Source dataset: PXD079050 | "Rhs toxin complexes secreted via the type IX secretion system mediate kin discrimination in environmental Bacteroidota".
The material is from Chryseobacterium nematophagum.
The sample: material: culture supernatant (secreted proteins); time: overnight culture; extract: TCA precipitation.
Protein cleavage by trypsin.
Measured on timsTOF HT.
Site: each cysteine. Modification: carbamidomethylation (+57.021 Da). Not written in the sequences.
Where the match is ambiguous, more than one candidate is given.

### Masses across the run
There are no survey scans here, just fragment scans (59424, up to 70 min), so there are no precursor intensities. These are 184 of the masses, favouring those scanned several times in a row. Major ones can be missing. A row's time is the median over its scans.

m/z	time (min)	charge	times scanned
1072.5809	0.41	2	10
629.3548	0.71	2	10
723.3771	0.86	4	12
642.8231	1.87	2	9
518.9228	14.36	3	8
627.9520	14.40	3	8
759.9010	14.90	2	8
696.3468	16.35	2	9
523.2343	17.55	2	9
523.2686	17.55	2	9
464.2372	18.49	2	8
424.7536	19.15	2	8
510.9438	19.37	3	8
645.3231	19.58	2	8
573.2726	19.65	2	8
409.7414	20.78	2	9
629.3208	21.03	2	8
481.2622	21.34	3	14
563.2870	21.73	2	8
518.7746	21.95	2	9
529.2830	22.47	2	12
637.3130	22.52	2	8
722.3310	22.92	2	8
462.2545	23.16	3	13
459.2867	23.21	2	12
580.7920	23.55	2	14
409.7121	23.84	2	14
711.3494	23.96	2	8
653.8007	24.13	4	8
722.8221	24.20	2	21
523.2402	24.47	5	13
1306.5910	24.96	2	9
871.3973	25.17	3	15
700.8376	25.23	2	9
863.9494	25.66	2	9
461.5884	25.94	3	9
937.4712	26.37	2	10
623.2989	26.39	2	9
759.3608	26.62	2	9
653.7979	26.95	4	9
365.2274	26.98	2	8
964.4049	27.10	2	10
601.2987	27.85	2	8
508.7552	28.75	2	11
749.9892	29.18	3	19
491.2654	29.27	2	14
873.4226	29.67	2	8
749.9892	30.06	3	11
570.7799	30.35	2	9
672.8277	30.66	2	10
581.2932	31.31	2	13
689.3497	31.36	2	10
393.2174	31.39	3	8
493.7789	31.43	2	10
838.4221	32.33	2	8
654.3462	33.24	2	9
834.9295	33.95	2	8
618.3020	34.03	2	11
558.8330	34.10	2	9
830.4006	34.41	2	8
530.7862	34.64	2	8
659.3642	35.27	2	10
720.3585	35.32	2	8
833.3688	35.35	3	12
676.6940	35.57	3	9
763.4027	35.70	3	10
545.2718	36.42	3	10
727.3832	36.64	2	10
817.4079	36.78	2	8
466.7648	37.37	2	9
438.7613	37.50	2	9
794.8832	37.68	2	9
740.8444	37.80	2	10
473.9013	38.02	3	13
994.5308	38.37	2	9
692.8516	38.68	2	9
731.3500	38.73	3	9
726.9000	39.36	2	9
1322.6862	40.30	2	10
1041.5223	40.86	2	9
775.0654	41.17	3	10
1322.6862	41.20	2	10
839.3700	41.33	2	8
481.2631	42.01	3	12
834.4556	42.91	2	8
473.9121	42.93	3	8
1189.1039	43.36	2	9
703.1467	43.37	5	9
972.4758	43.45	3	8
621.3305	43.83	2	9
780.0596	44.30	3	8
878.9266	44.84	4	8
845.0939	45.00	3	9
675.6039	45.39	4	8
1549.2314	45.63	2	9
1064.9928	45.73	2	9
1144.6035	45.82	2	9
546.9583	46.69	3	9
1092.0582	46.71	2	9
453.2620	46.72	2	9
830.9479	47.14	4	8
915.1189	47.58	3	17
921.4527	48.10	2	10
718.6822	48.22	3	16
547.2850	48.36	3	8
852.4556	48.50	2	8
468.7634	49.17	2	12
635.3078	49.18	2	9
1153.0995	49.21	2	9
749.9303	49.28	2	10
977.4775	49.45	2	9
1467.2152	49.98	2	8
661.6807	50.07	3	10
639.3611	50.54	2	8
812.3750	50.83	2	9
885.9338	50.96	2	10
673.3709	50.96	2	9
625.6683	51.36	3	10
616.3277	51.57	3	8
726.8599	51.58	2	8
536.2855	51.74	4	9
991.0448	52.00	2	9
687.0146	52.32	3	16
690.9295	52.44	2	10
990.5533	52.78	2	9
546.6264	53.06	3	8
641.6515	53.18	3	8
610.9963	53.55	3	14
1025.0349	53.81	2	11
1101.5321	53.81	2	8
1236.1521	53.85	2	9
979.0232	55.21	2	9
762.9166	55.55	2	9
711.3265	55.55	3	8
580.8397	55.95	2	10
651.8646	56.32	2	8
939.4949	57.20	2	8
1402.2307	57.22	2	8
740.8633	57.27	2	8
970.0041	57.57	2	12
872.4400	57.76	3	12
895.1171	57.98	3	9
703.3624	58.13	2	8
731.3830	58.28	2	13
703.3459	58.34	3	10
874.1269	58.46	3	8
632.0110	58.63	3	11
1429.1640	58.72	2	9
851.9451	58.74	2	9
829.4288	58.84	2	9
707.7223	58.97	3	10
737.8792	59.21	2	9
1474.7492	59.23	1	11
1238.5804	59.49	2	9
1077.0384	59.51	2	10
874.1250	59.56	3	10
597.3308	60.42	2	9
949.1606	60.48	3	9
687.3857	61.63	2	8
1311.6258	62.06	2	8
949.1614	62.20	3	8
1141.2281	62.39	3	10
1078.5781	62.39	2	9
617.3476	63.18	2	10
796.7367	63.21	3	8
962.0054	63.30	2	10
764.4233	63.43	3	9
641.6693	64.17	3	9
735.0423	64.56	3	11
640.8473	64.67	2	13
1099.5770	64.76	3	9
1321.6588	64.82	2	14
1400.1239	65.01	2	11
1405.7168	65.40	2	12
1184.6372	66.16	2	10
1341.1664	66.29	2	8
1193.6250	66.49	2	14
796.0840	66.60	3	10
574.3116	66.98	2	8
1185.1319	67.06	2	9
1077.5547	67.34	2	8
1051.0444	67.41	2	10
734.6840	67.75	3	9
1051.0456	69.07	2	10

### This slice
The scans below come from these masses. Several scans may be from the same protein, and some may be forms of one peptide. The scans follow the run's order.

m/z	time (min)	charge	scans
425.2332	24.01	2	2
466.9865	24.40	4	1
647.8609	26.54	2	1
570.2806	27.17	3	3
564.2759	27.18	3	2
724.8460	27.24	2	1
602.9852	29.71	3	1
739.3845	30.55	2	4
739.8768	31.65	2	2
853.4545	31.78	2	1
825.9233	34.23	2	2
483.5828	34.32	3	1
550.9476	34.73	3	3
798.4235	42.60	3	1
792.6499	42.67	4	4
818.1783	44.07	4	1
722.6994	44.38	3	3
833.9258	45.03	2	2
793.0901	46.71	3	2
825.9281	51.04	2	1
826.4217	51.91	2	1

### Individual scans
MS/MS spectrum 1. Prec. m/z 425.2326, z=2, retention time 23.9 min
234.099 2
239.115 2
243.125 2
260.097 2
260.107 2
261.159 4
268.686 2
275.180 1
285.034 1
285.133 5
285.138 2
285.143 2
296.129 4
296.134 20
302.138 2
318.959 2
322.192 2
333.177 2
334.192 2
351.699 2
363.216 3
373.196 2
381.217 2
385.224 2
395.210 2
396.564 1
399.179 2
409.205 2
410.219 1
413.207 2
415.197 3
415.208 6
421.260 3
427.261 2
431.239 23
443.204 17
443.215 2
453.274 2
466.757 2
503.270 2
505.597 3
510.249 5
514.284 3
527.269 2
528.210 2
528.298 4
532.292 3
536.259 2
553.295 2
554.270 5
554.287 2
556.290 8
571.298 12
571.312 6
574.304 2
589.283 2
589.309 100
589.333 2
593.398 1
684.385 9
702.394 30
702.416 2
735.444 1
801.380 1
Leading candidate: FIGTHFK, fairly confident, 95%
Ions assigned: internal TH at 239.12; b2 at 261.16; internal HF at 285.13; internal GTH at 296.13; y6++ at 351.70; y3 at 431.24; internal GTHF at 443.20; y4-H2O at 514.28; y4 at 532.29; b5 at 556.29; y5-H2O at 571.30; y5 at 589.31; y6-H2O at 684.39; y6 at 702.39

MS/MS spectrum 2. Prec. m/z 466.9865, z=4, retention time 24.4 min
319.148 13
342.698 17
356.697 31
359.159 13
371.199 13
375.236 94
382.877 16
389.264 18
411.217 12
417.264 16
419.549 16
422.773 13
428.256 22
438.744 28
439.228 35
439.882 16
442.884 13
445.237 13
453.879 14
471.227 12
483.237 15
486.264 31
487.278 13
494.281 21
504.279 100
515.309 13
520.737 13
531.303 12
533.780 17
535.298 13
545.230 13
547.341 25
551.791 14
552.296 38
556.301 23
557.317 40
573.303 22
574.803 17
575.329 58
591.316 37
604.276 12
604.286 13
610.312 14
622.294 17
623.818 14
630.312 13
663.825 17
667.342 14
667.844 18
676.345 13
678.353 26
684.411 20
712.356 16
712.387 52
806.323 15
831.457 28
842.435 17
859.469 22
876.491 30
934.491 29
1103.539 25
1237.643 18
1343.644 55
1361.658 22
Leading candidate: RFIGTHFKDDGSEISR, confident, 99%
Ions assigned: b6++ at 356.70; internal KDD at 359.16; y3 at 375.24; a3 at 389.26; b3 at 417.26; y4-H2O at 486.26; b8++ at 494.28; y4 at 504.28; b9++ at 551.79; b5-H2O at 557.32; y5-H2O at 573.30; b5 at 575.33; y5 at 591.32; y6-H2O at 630.31; b6 at 712.39; b7-NH3 at 842.44; b7 at 859.47; b12-H2O at 1343.64; b12 at 1361.66

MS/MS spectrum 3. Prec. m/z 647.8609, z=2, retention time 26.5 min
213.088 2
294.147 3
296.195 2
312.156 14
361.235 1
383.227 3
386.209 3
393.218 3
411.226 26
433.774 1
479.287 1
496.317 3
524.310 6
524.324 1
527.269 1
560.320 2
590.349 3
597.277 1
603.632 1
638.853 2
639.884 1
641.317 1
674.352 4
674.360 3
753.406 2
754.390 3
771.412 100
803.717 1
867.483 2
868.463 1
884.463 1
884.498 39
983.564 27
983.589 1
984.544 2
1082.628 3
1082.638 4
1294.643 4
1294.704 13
Leading candidate: DPVVIPNAEGKR, confident, 99%
Ions assigned: b2 at 213.09; b3-H2O at 294.15; internal PVV at 296.20; b3 at 312.16; y7++ at 386.21; b4-H2O at 393.22; b4 at 411.23; a5 at 496.32; b5 at 524.31; y5 at 560.32; y11++ at 590.35; p-H2O++ at 638.85; y6 at 674.36; y7-H2O at 753.41; y7-NH3 at 754.39; y7 at 771.41; y8-NH3 at 867.48; y8 at 884.50; y9 at 983.56; y10 at 1082.63

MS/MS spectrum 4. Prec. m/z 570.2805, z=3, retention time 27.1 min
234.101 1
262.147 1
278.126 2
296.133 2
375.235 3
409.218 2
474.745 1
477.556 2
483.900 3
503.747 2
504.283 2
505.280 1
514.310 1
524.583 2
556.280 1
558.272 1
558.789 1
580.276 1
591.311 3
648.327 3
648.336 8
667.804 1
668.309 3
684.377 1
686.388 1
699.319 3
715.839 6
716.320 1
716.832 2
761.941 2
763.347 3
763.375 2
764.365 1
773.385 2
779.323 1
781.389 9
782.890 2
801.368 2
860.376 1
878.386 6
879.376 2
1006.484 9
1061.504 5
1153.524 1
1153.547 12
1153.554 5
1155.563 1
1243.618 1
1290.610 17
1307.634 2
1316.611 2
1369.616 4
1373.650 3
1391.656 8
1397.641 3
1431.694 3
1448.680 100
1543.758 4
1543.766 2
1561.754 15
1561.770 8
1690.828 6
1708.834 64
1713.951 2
Relative to scan 2, this peptide measures about 156.10 Da lighter. Recurring here: that scan's y3, y4 and y5. Shifted by that mass: that scan's b6 to 556.28 (b5 here).
Leading candidate: FIGTHFKDDGSEISR, confident, 99%
Ions assigned: y2 at 262.15; internal GTH-H2O at 278.13; internal GTH at 296.13; y3 at 375.24; internal IGTH at 409.22; y9++ at 503.75; y4 at 504.28; b5 at 556.28; y5 at 591.31; y6 at 648.33; b12++ at 667.80; b13-NH3++ at 715.84; y13-NH3++ at 716.32; y7 at 763.35; y14++ at 781.39; y8-H2O at 860.38; y8 at 878.39; y9 at 1006.48; b9 at 1061.50; y10 at 1153.55; y11 at 1290.61; b12-H2O at 1316.61; y12-H2O at 1373.65; y12 at 1391.66; y13 at 1448.68; y14-H2O at 1543.76; y14 at 1561.75; p at 1708.83

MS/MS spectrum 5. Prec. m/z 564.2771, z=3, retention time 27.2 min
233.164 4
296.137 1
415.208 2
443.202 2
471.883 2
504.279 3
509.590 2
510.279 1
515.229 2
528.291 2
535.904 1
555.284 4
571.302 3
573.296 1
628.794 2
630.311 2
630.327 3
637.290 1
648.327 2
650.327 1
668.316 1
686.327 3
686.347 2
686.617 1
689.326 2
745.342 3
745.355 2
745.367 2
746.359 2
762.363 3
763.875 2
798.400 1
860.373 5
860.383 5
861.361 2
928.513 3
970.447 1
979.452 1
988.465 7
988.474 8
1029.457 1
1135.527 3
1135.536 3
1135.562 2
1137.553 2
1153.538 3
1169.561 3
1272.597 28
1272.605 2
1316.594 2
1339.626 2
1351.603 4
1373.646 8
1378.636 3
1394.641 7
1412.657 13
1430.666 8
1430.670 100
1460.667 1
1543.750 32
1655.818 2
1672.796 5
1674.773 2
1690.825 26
Leading candidate: unknown

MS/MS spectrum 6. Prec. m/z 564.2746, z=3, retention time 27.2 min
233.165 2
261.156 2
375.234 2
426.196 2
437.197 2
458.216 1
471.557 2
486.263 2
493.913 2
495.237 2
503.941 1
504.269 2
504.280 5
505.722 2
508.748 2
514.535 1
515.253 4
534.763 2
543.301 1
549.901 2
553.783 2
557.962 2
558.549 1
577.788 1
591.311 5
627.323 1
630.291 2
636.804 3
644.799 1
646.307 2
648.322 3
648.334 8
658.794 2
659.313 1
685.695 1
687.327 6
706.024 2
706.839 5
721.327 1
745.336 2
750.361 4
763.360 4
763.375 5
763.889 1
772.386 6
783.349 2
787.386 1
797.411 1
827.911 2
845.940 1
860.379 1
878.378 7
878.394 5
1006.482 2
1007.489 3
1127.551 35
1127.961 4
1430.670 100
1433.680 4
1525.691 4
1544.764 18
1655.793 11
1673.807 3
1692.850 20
Leading candidate: FIGT[-18.0106]HFKDDGSEISR, tentative, 45% or none of these, tentative, 55%
Ions assigned: a2 at 233.17; b2 at 261.16; y3 at 375.23; y4-H2O at 486.26; y9-NH3++ at 495.24; y4 at 504.28; y14+++ at 515.25; y5 at 591.31; y11-H2O++ at 636.80; y6 at 648.33; b12++ at 658.79; y12++ at 687.33; y7 at 763.36; y14-H2O++ at 763.38; y14++ at 772.39; y8-H2O at 860.38; y8 at 878.38; y9 at 1006.48; y13 at 1430.67

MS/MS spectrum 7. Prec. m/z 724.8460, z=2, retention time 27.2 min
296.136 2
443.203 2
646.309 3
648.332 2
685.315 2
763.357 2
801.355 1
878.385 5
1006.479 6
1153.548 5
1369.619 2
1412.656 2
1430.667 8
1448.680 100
Compared with scan 4, the neutral mass is about 260.14 Da lighter. The peaks in common include that scan's y6, y7, y8, y9 and y10. Shifted by that mass: scan 4's b5 to 296.14 (b3 here), b9 to 801.36 (b7 here).
Leading candidate: GTHFKDDGSEISR, fairly confident, 90%
Ions assigned: b3 at 296.14; b4 at 443.20; y6 at 648.33; y7 at 763.36; b7 at 801.36; y8 at 878.39; y9 at 1006.48; y10 at 1153.55; p at 1448.68

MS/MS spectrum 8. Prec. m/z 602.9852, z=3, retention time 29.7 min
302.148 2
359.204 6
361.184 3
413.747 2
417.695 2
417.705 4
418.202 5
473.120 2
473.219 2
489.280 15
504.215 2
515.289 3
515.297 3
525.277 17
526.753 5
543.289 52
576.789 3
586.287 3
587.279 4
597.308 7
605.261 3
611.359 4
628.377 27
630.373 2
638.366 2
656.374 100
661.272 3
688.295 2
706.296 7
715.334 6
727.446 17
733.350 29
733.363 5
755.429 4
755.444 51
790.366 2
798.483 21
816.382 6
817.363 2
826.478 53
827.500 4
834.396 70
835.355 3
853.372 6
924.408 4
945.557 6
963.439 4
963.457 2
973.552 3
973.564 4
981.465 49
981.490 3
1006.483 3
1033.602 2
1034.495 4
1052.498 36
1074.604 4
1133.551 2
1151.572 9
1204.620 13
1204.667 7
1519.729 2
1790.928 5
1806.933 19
Leading candidate: RTTPSIVAFTEDGERK, confident, 99%
Ions assigned: b3 at 359.20; b8++ at 413.75; y7++ at 417.71; y4 at 489.28; a5 at 515.30; b5-H2O at 525.28; y9++ at 526.75; b5 at 543.29; y5-H2O at 586.29; y5-NH3 at 587.28; p-NH3+++ at 597.31; a6 at 628.38; b6-H2O at 638.37; b6 at 656.37; y6-H2O at 715.33; a7 at 727.45; y6 at 733.35; b7 at 755.44; a8 at 798.48; y7-H2O at 816.38; y7-NH3 at 817.36; b8 at 826.48; y7 at 834.40; a9 at 945.56; y8-H2O at 963.46; b9 at 973.55; y8 at 981.47; y9-H2O at 1034.50; y9 at 1052.50; b10 at 1074.60; y10-H2O at 1133.55; y10 at 1151.57; p at 1806.93

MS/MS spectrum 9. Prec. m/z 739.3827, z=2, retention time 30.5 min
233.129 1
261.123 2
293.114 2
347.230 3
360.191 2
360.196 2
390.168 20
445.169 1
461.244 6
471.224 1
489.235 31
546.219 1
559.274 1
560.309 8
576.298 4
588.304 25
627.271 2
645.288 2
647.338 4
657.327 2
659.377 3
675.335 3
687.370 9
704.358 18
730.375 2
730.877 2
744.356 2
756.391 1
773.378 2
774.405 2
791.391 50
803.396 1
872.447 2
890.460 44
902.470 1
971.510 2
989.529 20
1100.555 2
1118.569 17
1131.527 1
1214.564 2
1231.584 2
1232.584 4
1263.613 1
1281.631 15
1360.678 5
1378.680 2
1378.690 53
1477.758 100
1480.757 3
Leading candidate: VPYEVVSGANDTVK, confident, 99%
Ions assigned: internal PY-CO at 233.13; internal PY at 261.12; internal YE at 293.11; y3 at 347.23; b3 at 360.19; internal PYE at 390.17; b4-H2O at 471.22; b4 at 489.24; y5-NH3 at 559.27; a5 at 560.31; y5 at 576.30; b5 at 588.30; y6 at 647.34; a6 at 659.38; internal PYEVVS at 675.34; b6 at 687.37; y7 at 704.36; p-H2O++ at 730.38; p-H2O++ isotope at 730.88; b7-H2O at 756.39; y8-H2O at 773.38; b7 at 774.41; y8 at 791.39; y9-H2O at 872.45; y9 at 890.46; b9 at 902.47; y10-H2O at 971.51; y10 at 989.53; y11-H2O at 1100.56; y11 at 1118.57; b11 at 1131.53; b12-H2O at 1214.56; b12 at 1232.58; y12-H2O at 1263.61; y12 at 1281.63; y13-H2O at 1360.68; y13 at 1378.68; p at 1477.76

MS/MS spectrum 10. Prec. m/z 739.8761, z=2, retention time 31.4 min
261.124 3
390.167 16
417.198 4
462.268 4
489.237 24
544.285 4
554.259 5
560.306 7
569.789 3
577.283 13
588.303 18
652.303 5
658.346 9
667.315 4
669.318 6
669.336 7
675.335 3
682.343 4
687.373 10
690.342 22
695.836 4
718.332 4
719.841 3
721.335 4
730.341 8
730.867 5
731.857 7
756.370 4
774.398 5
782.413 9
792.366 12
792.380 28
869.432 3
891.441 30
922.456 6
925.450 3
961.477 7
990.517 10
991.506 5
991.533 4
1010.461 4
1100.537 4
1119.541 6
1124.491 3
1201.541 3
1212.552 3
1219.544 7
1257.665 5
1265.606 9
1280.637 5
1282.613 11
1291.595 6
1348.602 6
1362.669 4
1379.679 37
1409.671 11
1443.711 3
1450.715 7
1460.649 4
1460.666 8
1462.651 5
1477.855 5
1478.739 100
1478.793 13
Relative to scan 9, the neutral mass is about 0.99 Da heavier. Shared peaks include that scan's b4, b5, b6 and b7. Shifted by that mass: scan 9's y5 to 577.28, y8 to 792.38, y9 to 891.44, y10 to 990.52, y11 to 1119.54.
Leading candidate: VPYEVVSGAN[+0.9840]DTVK, fairly confident, 90%
Ions assigned: internal PYE at 390.17; b4 at 489.24; a5 at 560.31; y5 at 577.28; b5 at 588.30; internal PYEVVS at 675.34; b6 at 687.37; y13++ at 690.34; p-H2O++ at 730.87; b7 at 774.40; y8 at 792.38; y9 at 891.44; y10 at 990.52; y11 at 1119.54; y12-NH3 at 1265.61; y12 at 1282.61; y13-NH3 at 1362.67; y13 at 1379.68; p at 1478.74

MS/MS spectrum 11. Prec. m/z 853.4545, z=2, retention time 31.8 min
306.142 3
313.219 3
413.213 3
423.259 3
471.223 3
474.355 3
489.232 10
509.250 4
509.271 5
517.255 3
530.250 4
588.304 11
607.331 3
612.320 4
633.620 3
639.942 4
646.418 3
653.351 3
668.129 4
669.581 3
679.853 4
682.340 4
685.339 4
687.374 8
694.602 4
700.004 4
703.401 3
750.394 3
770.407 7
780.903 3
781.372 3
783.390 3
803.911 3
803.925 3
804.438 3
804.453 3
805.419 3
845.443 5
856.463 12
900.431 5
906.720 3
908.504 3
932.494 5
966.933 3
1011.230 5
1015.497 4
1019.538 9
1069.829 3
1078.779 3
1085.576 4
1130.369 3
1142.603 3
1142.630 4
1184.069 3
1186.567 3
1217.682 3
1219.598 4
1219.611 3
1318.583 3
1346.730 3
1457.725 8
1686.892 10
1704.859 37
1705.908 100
Leading candidate: VPYEVVSGAN[+0.9840]DTVKVK, tentative, 40% or none of these, tentative, 60%
Ions assigned: b4-H2O at 471.22; b4 at 489.23; b5 at 588.30; b6 at 687.37; y15++ at 803.93; y7 at 804.45; y9 at 932.49; y10 at 1019.54; y12 at 1217.68; y13 at 1346.73; p at 1705.91

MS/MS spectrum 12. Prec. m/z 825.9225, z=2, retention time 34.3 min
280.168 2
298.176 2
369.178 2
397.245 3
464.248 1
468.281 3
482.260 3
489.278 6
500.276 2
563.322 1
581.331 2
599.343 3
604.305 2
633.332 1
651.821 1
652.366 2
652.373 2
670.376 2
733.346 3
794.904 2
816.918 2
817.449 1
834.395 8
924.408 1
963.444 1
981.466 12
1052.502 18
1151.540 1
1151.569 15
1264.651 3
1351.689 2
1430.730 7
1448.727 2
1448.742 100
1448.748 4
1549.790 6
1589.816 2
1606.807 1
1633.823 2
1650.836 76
Compared with scan 8, the neutral mass is about 156.10 Da lighter. Shared peaks include that scan's y4, y6, y7, y8, y9 and y10. Shifted by that mass: scan 8's b6 to 500.28 (b5 here), b7 to 599.34 (b6 here), b8 to 670.38 (b7 here), b9 to 817.45 (b8 here).
Leading candidate: TTPSIVAFTEDGERK, confident, 99%
Ions assigned: internal PSI-H2O at 280.17; internal PSI at 298.18; b4-H2O at 369.18; internal PSIV at 397.25; internal PSIVA at 468.28; b5-H2O at 482.26; y4 at 489.28; b5 at 500.28; b6-H2O at 581.33; b6 at 599.34; y5 at 604.31; b7-H2O at 652.37; b7 at 670.38; y6 at 733.35; p-H2O++ at 816.92; b8 at 817.45; y7 at 834.40; y8-H2O at 963.44; y8 at 981.47; y9 at 1052.50; y10 at 1151.57; y11 at 1264.65; y12 at 1351.69; y13-H2O at 1430.73; y13 at 1448.74; y14 at 1549.79; p at 1650.84

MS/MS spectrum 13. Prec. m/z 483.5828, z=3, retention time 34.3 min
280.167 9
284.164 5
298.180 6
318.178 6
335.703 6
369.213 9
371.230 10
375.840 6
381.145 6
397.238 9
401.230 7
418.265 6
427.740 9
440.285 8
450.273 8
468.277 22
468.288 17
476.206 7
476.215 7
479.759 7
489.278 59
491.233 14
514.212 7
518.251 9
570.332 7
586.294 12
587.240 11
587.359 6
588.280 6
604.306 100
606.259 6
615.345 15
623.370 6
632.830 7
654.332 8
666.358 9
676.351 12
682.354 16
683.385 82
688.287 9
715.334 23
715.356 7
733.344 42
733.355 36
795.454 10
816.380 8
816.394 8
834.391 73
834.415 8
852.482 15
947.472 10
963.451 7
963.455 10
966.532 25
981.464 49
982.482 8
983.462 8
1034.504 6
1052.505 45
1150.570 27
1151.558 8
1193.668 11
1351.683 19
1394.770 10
Relative to scan 12, this peptide measures about 202.10 Da lighter. Shared peaks include scan 12's y4, y5, y6, y7, y8, y9, y10 and y12. Shifted by that mass: scan 12's b5 to 298.18 (b3 here), b6 to 397.24 (b4 here), b7 to 468.28 (b5 here), b8 to 615.35 (b6 here).
Leading candidate: PSIVAFTEDGERK, confident, 99%
Ions assigned: b3-H2O at 280.17; b3 at 298.18; internal VAF at 318.18; internal SIVA at 371.23; b4 at 397.24; a5 at 440.29; b5-H2O at 450.27; b5 at 468.28; y4 at 489.28; y8++ at 491.23; y9-NH3++ at 518.25; y5-H2O at 586.29; y5 at 604.31; b6 at 615.35; y11++ at 632.83; y12++ at 676.35; y6-H2O at 715.33; y6 at 733.34; y7-H2O at 816.38; y7 at 834.39; y8-H2O at 963.46; y8 at 981.46; y9-H2O at 1034.50; y9 at 1052.51; y10 at 1151.56; y12 at 1351.68

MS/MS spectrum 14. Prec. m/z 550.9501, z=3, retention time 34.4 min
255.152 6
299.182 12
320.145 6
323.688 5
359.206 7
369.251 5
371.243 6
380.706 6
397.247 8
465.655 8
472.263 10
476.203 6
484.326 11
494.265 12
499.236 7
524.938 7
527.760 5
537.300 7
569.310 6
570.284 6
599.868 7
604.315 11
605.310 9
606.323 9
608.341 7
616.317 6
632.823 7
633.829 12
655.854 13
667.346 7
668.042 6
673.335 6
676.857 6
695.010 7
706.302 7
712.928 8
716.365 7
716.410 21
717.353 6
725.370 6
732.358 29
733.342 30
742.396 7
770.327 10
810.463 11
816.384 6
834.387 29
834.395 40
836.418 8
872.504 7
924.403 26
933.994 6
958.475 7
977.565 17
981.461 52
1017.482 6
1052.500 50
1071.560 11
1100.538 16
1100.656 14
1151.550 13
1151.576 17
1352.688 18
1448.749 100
The same neutral mass as scan 12, at another charge and at about the same time. The peaks in common include scan 12's y5, y6, y7, y8, y9, y10 and y13.
Leading candidate: TTPSIVAFTEDGERK, confident, 99%
Ions assigned: internal PSIV at 397.25; y5 at 604.32; y11++ at 632.82; y12-H2O++ at 667.35; y13-NH3++ at 716.37; y6 at 733.34; y7-H2O at 816.38; y7 at 834.40; y8 at 981.46; y9 at 1052.50; y10 at 1151.58; y13 at 1448.75

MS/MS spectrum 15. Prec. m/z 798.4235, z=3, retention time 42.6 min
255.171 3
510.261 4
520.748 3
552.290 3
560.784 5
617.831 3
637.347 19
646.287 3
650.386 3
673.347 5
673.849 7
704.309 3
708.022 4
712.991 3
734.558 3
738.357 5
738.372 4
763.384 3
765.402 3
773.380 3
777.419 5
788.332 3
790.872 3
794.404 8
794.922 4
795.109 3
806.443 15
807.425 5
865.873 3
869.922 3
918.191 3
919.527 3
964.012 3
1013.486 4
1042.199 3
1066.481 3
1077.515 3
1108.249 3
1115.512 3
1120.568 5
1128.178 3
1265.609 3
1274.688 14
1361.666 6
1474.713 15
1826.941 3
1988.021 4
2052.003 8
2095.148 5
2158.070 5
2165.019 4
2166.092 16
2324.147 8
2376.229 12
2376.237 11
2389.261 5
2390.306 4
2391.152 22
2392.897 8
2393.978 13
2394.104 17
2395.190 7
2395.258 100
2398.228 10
Leading candidate: VKIDDREYTPQEISAM[+15.9949]ILQK, fairly confident, 90%
Ions assigned: b8++ at 510.26; b9++ at 560.78; y11++ at 637.35; b11++ at 673.35; b11++ isotope at 673.85; b13++ at 794.40; y7 at 806.44; y8 at 919.53; b9 at 1120.57; b12 at 1474.71; y18 at 2166.09

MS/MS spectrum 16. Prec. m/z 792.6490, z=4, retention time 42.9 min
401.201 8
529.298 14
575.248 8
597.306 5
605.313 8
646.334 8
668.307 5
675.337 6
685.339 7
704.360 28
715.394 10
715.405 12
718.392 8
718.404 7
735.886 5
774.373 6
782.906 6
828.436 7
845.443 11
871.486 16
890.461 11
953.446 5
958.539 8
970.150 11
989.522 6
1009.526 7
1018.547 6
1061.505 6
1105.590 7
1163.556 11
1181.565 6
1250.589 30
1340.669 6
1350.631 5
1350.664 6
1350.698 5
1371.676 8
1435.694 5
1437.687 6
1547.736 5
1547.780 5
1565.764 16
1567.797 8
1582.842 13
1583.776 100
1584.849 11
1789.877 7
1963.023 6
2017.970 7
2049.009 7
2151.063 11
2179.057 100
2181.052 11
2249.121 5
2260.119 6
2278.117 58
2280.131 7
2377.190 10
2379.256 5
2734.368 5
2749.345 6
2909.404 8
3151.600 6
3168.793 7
Compared with scan 4, the neutral mass is about 1458.75 Da heavier. The peaks in common include that scan's b9. Moved by the same mass: that scan's y4 to 1963.02 (y18 here), y11 to 2749.35 (y25 here).
Leading candidate: FIGTHFKDDGSEISRVPYEVVSGANDTVK, fairly confident, 90%
Ions assigned: b16+++ at 597.31; internal PYEVVS at 675.34; b6-H2O at 685.34; y7 at 704.36; y8-NH3 at 774.37; y9 at 890.46; y10 at 989.52; b9 at 1061.51; b16 at 1789.88; y18 at 1963.02; a19 at 2151.06; b19 at 2179.06; b20-H2O at 2260.12; b20 at 2278.12; b21 at 2377.19; y25 at 2749.35

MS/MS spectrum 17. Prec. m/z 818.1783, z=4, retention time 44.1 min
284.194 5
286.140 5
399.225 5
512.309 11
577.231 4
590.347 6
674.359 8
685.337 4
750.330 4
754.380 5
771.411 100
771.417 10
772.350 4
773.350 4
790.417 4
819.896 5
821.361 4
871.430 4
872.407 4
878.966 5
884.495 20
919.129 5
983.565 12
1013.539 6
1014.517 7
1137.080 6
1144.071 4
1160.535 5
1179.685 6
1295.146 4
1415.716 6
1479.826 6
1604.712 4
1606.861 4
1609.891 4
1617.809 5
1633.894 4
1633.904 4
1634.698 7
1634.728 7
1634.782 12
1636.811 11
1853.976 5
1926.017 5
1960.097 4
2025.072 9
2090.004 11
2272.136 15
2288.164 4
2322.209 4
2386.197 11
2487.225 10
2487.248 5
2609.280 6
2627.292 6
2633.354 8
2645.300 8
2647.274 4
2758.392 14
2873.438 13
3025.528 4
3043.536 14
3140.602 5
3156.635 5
Relative to scan 3, the neutral mass is about 1974.98 Da heavier. Shared peaks include that scan's y6, y7, y9 and y11++. Moved by the same mass: scan 3's b4 to 2386.20 (b23 here).
Leading candidate: IIGIDLGTTNSCVAVM[+15.9949]EGKDPVVIPNAEGKR, confident, 99%
Ions assigned: b3 at 284.19; internal GID at 286.14; internal IGID at 399.23; b5 at 512.31; y11++ at 590.35; y6 at 674.36; y7-NH3 at 754.38; y7 at 771.41; y9 at 983.57; b22++ at 1144.07; y11 at 1179.69; b14 at 1415.72; y14 at 1479.83; y18 at 1926.02; y19 at 2025.07; y21 at 2272.14; b23-CH4SO at 2322.21; b23 at 2386.20; y23 at 2487.23; y25-H2O at 2627.29; y25 at 2645.30; y26 at 2758.39; y27 at 2873.44; y29-H2O at 3025.53; y29 at 3043.54; y30 at 3156.64

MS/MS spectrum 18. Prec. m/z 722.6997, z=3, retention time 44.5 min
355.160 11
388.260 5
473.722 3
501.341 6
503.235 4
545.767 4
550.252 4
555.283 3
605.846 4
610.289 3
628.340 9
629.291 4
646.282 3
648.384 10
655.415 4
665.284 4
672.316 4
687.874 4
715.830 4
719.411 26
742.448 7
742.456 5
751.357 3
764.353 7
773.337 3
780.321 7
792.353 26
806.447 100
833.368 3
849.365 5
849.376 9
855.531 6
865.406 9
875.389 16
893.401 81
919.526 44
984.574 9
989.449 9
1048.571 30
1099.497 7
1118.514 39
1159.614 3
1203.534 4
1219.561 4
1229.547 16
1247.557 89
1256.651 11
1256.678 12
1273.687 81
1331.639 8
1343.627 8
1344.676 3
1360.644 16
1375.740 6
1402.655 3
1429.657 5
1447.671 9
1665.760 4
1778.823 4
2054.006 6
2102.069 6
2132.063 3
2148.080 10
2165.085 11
Compared with scan 15, this peptide measures about 227.17 Da lighter. The peaks in common include that scan's y7 and y8. Moved by the same mass: that scan's b9 to 893.40 (b7 here), b12 to 1247.56 (b10 here).
Leading candidate: IDDREYTPQEISAM[+15.9949]ILQK, confident, 99%
Ions assigned: internal PQE at 355.16; y3 at 388.26; y4 at 501.34; internal PQEIS at 555.28; y11-H2O++ at 628.34; b5 at 629.29; y5 at 648.38; y6-CH4SO at 655.42; b11-NH3++ at 672.32; y12++ at 687.87; b12-NH3++ at 715.83; y6 at 719.41; y7-CH4SO at 742.45; b6 at 792.35; y7 at 806.45; b14++ at 833.37; y8-CH4SO at 855.53; a7 at 865.41; b7-H2O at 875.39; b7 at 893.40; y8 at 919.53; y9-CH4SO at 984.57; y9 at 1048.57; b9 at 1118.51; y10-NH3 at 1159.61; a10 at 1219.56; b10-H2O at 1229.55; b10 at 1247.56; y11-NH3 at 1256.65; y11 at 1273.69; b11-NH3 at 1343.63; b11 at 1360.64; b12-H2O at 1429.66; b12 at 1447.67; b14 at 1665.76; b15 at 1778.82

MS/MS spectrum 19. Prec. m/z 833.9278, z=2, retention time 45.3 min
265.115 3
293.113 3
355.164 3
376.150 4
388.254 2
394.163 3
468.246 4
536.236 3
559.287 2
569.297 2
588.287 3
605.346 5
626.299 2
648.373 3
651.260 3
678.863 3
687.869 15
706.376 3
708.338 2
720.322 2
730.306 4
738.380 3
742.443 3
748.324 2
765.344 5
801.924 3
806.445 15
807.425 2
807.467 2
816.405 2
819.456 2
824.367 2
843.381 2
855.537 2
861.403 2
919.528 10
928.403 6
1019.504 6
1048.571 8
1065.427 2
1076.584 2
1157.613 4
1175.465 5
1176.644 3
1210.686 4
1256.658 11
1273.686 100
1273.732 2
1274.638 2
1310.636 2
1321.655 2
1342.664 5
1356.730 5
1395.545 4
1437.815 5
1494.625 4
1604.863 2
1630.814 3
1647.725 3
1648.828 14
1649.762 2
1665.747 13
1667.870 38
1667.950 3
Compared with scan 18, the neutral mass is about 499.24 Da lighter. Shared peaks include scan 18's y3, y5, y7, y8, y9, y11 and y12++. Shifted by that mass: that scan's b6 to 293.11 (b2 here), b7 to 394.16 (b3 here), b10 to 748.32 (b6 here), b11 to 861.40 (b7 here).
Leading candidate: EYTPQEISAM[+15.9949]ILQK, confident, 99%
Ions assigned: a2 at 265.12; b2 at 293.11; internal PQE at 355.16; b3-H2O at 376.15; y3 at 388.25; b3 at 394.16; internal PQEI at 468.25; y5 at 648.37; y12-H2O++ at 678.86; y12++ at 687.87; a6 at 720.32; b6-H2O at 730.31; y7-CH4SO at 742.44; b6 at 748.32; p-CH4SO++ at 801.92; y7 at 806.45; b7-H2O at 843.38; b7 at 861.40; y8 at 919.53; y9 at 1048.57; y10 at 1176.64; y11-NH3 at 1256.66; y11 at 1273.69; y12-H2O at 1356.73

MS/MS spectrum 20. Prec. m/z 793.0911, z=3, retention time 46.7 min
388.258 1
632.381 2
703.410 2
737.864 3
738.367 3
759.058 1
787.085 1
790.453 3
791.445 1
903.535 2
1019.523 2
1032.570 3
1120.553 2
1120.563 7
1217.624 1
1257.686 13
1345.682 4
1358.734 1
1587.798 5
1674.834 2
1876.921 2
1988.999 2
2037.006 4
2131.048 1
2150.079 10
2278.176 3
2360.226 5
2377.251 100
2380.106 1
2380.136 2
Relative to scan 15, the neutral mass is about 16.00 Da lighter. The peaks in common include that scan's b9. Shifted by that mass: that scan's y7 to 790.45, y8 to 903.54, y18 to 2150.08.
Leading candidate: VKIDDREYTPQEISAMILQK, confident, 99%
Ions assigned: y3 at 388.26; y5 at 632.38; y6 at 703.41; b12++ at 737.86; b12++ isotope at 738.37; p-H2O+++ at 787.09; y7 at 790.45; y8 at 903.54; b8 at 1019.52; y9 at 1032.57; b9 at 1120.56; b10 at 1217.62; y11 at 1257.69; b11 at 1345.68; y12 at 1358.73; b13 at 1587.80; b14 at 1674.83; b16 at 1876.92; y17 at 2037.01; y18 at 2150.08; y19 at 2278.18; p at 2377.25

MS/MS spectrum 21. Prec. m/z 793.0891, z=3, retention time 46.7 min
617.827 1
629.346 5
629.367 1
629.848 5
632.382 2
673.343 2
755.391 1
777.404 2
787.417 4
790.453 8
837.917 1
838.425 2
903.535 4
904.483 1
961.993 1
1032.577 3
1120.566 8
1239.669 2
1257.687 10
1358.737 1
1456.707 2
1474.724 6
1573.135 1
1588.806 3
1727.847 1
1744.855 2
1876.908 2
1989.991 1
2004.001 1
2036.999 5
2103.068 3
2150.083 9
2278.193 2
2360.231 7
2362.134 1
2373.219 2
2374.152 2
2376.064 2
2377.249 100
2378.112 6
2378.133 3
Same precursor as scan 20 and at about the same time. The peaks in common include scan 20's y7, y8, y9, y11, y12, y17, y18 and y19.
Leading candidate: VKIDDREYTPQEISAMILQK, confident, 99%
Ions assigned: y11++ at 629.35; y11++ isotope at 629.85; y5 at 632.38; b11++ at 673.34; p-NH3+++ at 787.42; y7 at 790.45; b14++ at 837.92; b14++ isotope at 838.43; y8 at 903.54; y9 at 1032.58; b9 at 1120.57; y11-H2O at 1239.67; y11 at 1257.69; y12 at 1358.74; b12-H2O at 1456.71; b12 at 1474.72; b15-H2O at 1727.85; b16 at 1876.91; b17 at 1989.99; y17 at 2037.00; b18 at 2103.07; y18 at 2150.08; y19 at 2278.19; p at 2377.25

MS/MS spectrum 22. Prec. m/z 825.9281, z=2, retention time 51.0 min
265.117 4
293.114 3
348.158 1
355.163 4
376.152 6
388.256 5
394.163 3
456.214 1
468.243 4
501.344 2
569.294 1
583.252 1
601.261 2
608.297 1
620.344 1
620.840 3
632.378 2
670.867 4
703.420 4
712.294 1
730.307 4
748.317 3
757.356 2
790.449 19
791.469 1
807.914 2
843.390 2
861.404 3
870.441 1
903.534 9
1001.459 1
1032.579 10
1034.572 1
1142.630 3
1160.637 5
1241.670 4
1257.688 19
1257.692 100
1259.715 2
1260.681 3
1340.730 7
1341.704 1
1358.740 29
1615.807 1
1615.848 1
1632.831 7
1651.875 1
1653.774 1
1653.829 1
Relative to scan 19, the neutral mass is about 16.00 Da lighter. The peaks in common include scan 19's b2, b3, b6, b7 and y3. Shifted by that mass: that scan's y5 to 632.38, y7 to 790.45, y8 to 903.53, y9 to 1032.58, y10 to 1160.64.
Leading candidate: EYTPQEISAMILQK, confident, 99%
Ions assigned: a2 at 265.12; b2 at 293.11; internal PQE at 355.16; b3-H2O at 376.15; y3 at 388.26; b3 at 394.16; internal PQEI at 468.24; y4 at 501.34; b5-H2O at 601.26; y11-H2O++ at 620.34; y11-NH3++ at 620.84; y5 at 632.38; y12-H2O++ at 670.87; y6 at 703.42; b6-H2O at 730.31; b6 at 748.32; y7 at 790.45; b7-H2O at 843.39; b7 at 861.40; y8 at 903.53; b9-H2O at 1001.46; y9 at 1032.58; y10-H2O at 1142.63; y10 at 1160.64; y11 at 1257.69; y12-H2O at 1340.73; y12-NH3 at 1341.70; y12 at 1358.74

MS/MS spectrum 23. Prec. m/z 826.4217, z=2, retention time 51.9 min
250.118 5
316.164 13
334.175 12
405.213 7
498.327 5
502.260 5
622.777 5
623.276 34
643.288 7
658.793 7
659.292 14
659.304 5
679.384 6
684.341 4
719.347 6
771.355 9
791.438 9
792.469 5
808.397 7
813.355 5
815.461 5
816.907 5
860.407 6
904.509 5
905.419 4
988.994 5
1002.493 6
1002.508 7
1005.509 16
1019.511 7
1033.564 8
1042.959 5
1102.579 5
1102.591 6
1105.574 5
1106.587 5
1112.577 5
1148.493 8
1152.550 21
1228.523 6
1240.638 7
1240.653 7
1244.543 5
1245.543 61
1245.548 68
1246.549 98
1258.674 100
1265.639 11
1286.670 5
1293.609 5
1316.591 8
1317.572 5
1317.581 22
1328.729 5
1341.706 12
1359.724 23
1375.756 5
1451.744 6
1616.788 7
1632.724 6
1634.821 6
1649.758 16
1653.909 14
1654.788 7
Relative to scan 22, this peptide measures about 0.99 Da heavier. Moved by the same mass: scan 22's y7 to 791.44, y9 to 1033.56, y11 to 1258.67, y12 to 1359.72.
Leading candidate: EYTPQEISAMILQ[+0.9840]K, tentative, 60% or none of these, tentative, 40%
Ions assigned: y7 at 791.44; y9 at 1033.56; y11 at 1258.67; y12-H2O at 1341.71; y12 at 1359.72

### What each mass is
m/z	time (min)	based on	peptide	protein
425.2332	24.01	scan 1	FIGTHFK	dnaK
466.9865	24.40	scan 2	RFIGTHFKDDGSEISR	dnaK
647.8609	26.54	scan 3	DPVVIPNAEGKR	dnaK
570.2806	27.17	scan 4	FIGTHFKDDGSEISR	dnaK
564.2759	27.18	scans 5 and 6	FIGT[-18.0106]HFKDDGSEISR (only a guess)	dnaK, if the peptide is right
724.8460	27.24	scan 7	GTHFKDDGSEISR	dnaK
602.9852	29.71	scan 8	RTTPSIVAFTEDGERK	dnaK
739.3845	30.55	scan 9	VPYEVVSGANDTVK	dnaK
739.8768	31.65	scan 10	VPYEVVSGAN[+0.9840]DTVK	dnaK
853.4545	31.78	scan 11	VPYEVVSGAN[+0.9840]DTVKVK (only a guess)	dnaK, if the peptide is right
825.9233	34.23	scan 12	TTPSIVAFTEDGERK	dnaK
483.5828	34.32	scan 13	PSIVAFTEDGERK	dnaK
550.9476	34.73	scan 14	TTPSIVAFTEDGERK	dnaK
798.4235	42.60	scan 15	VKIDDREYTPQEISAM[+15.9949]ILQK	dnaK
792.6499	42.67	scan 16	FIGTHFKDDGSEISRVPYEVVSGANDTVK	dnaK
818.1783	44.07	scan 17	IIGIDLGTTNSCVAVM[+15.9949]EGKDPVVIPNAEGKR	dnaK
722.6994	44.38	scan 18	IDDREYTPQEISAM[+15.9949]ILQK	dnaK
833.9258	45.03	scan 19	EYTPQEISAM[+15.9949]ILQK	dnaK
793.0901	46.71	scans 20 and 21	VKIDDREYTPQEISAMILQK	dnaK
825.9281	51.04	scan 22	EYTPQEISAMILQK	dnaK
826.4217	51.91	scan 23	EYTPQEISAMILQ[+0.9840]K (uncertain)	dnaK, if the peptide is right

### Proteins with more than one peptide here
- Scans 1, 2, 3, 4, 7, 8, 9, 10, 12, 13, 14, 15, 16, 17, 18, 19, 20, 21 and 22: 14 peptides of Chaperone protein DnaK (dnaK, A0A3M7LBM4). These scans cover residues 4-49 and 71-120 of its 630 residues. Scans 6, 11 and 23 may belong here too.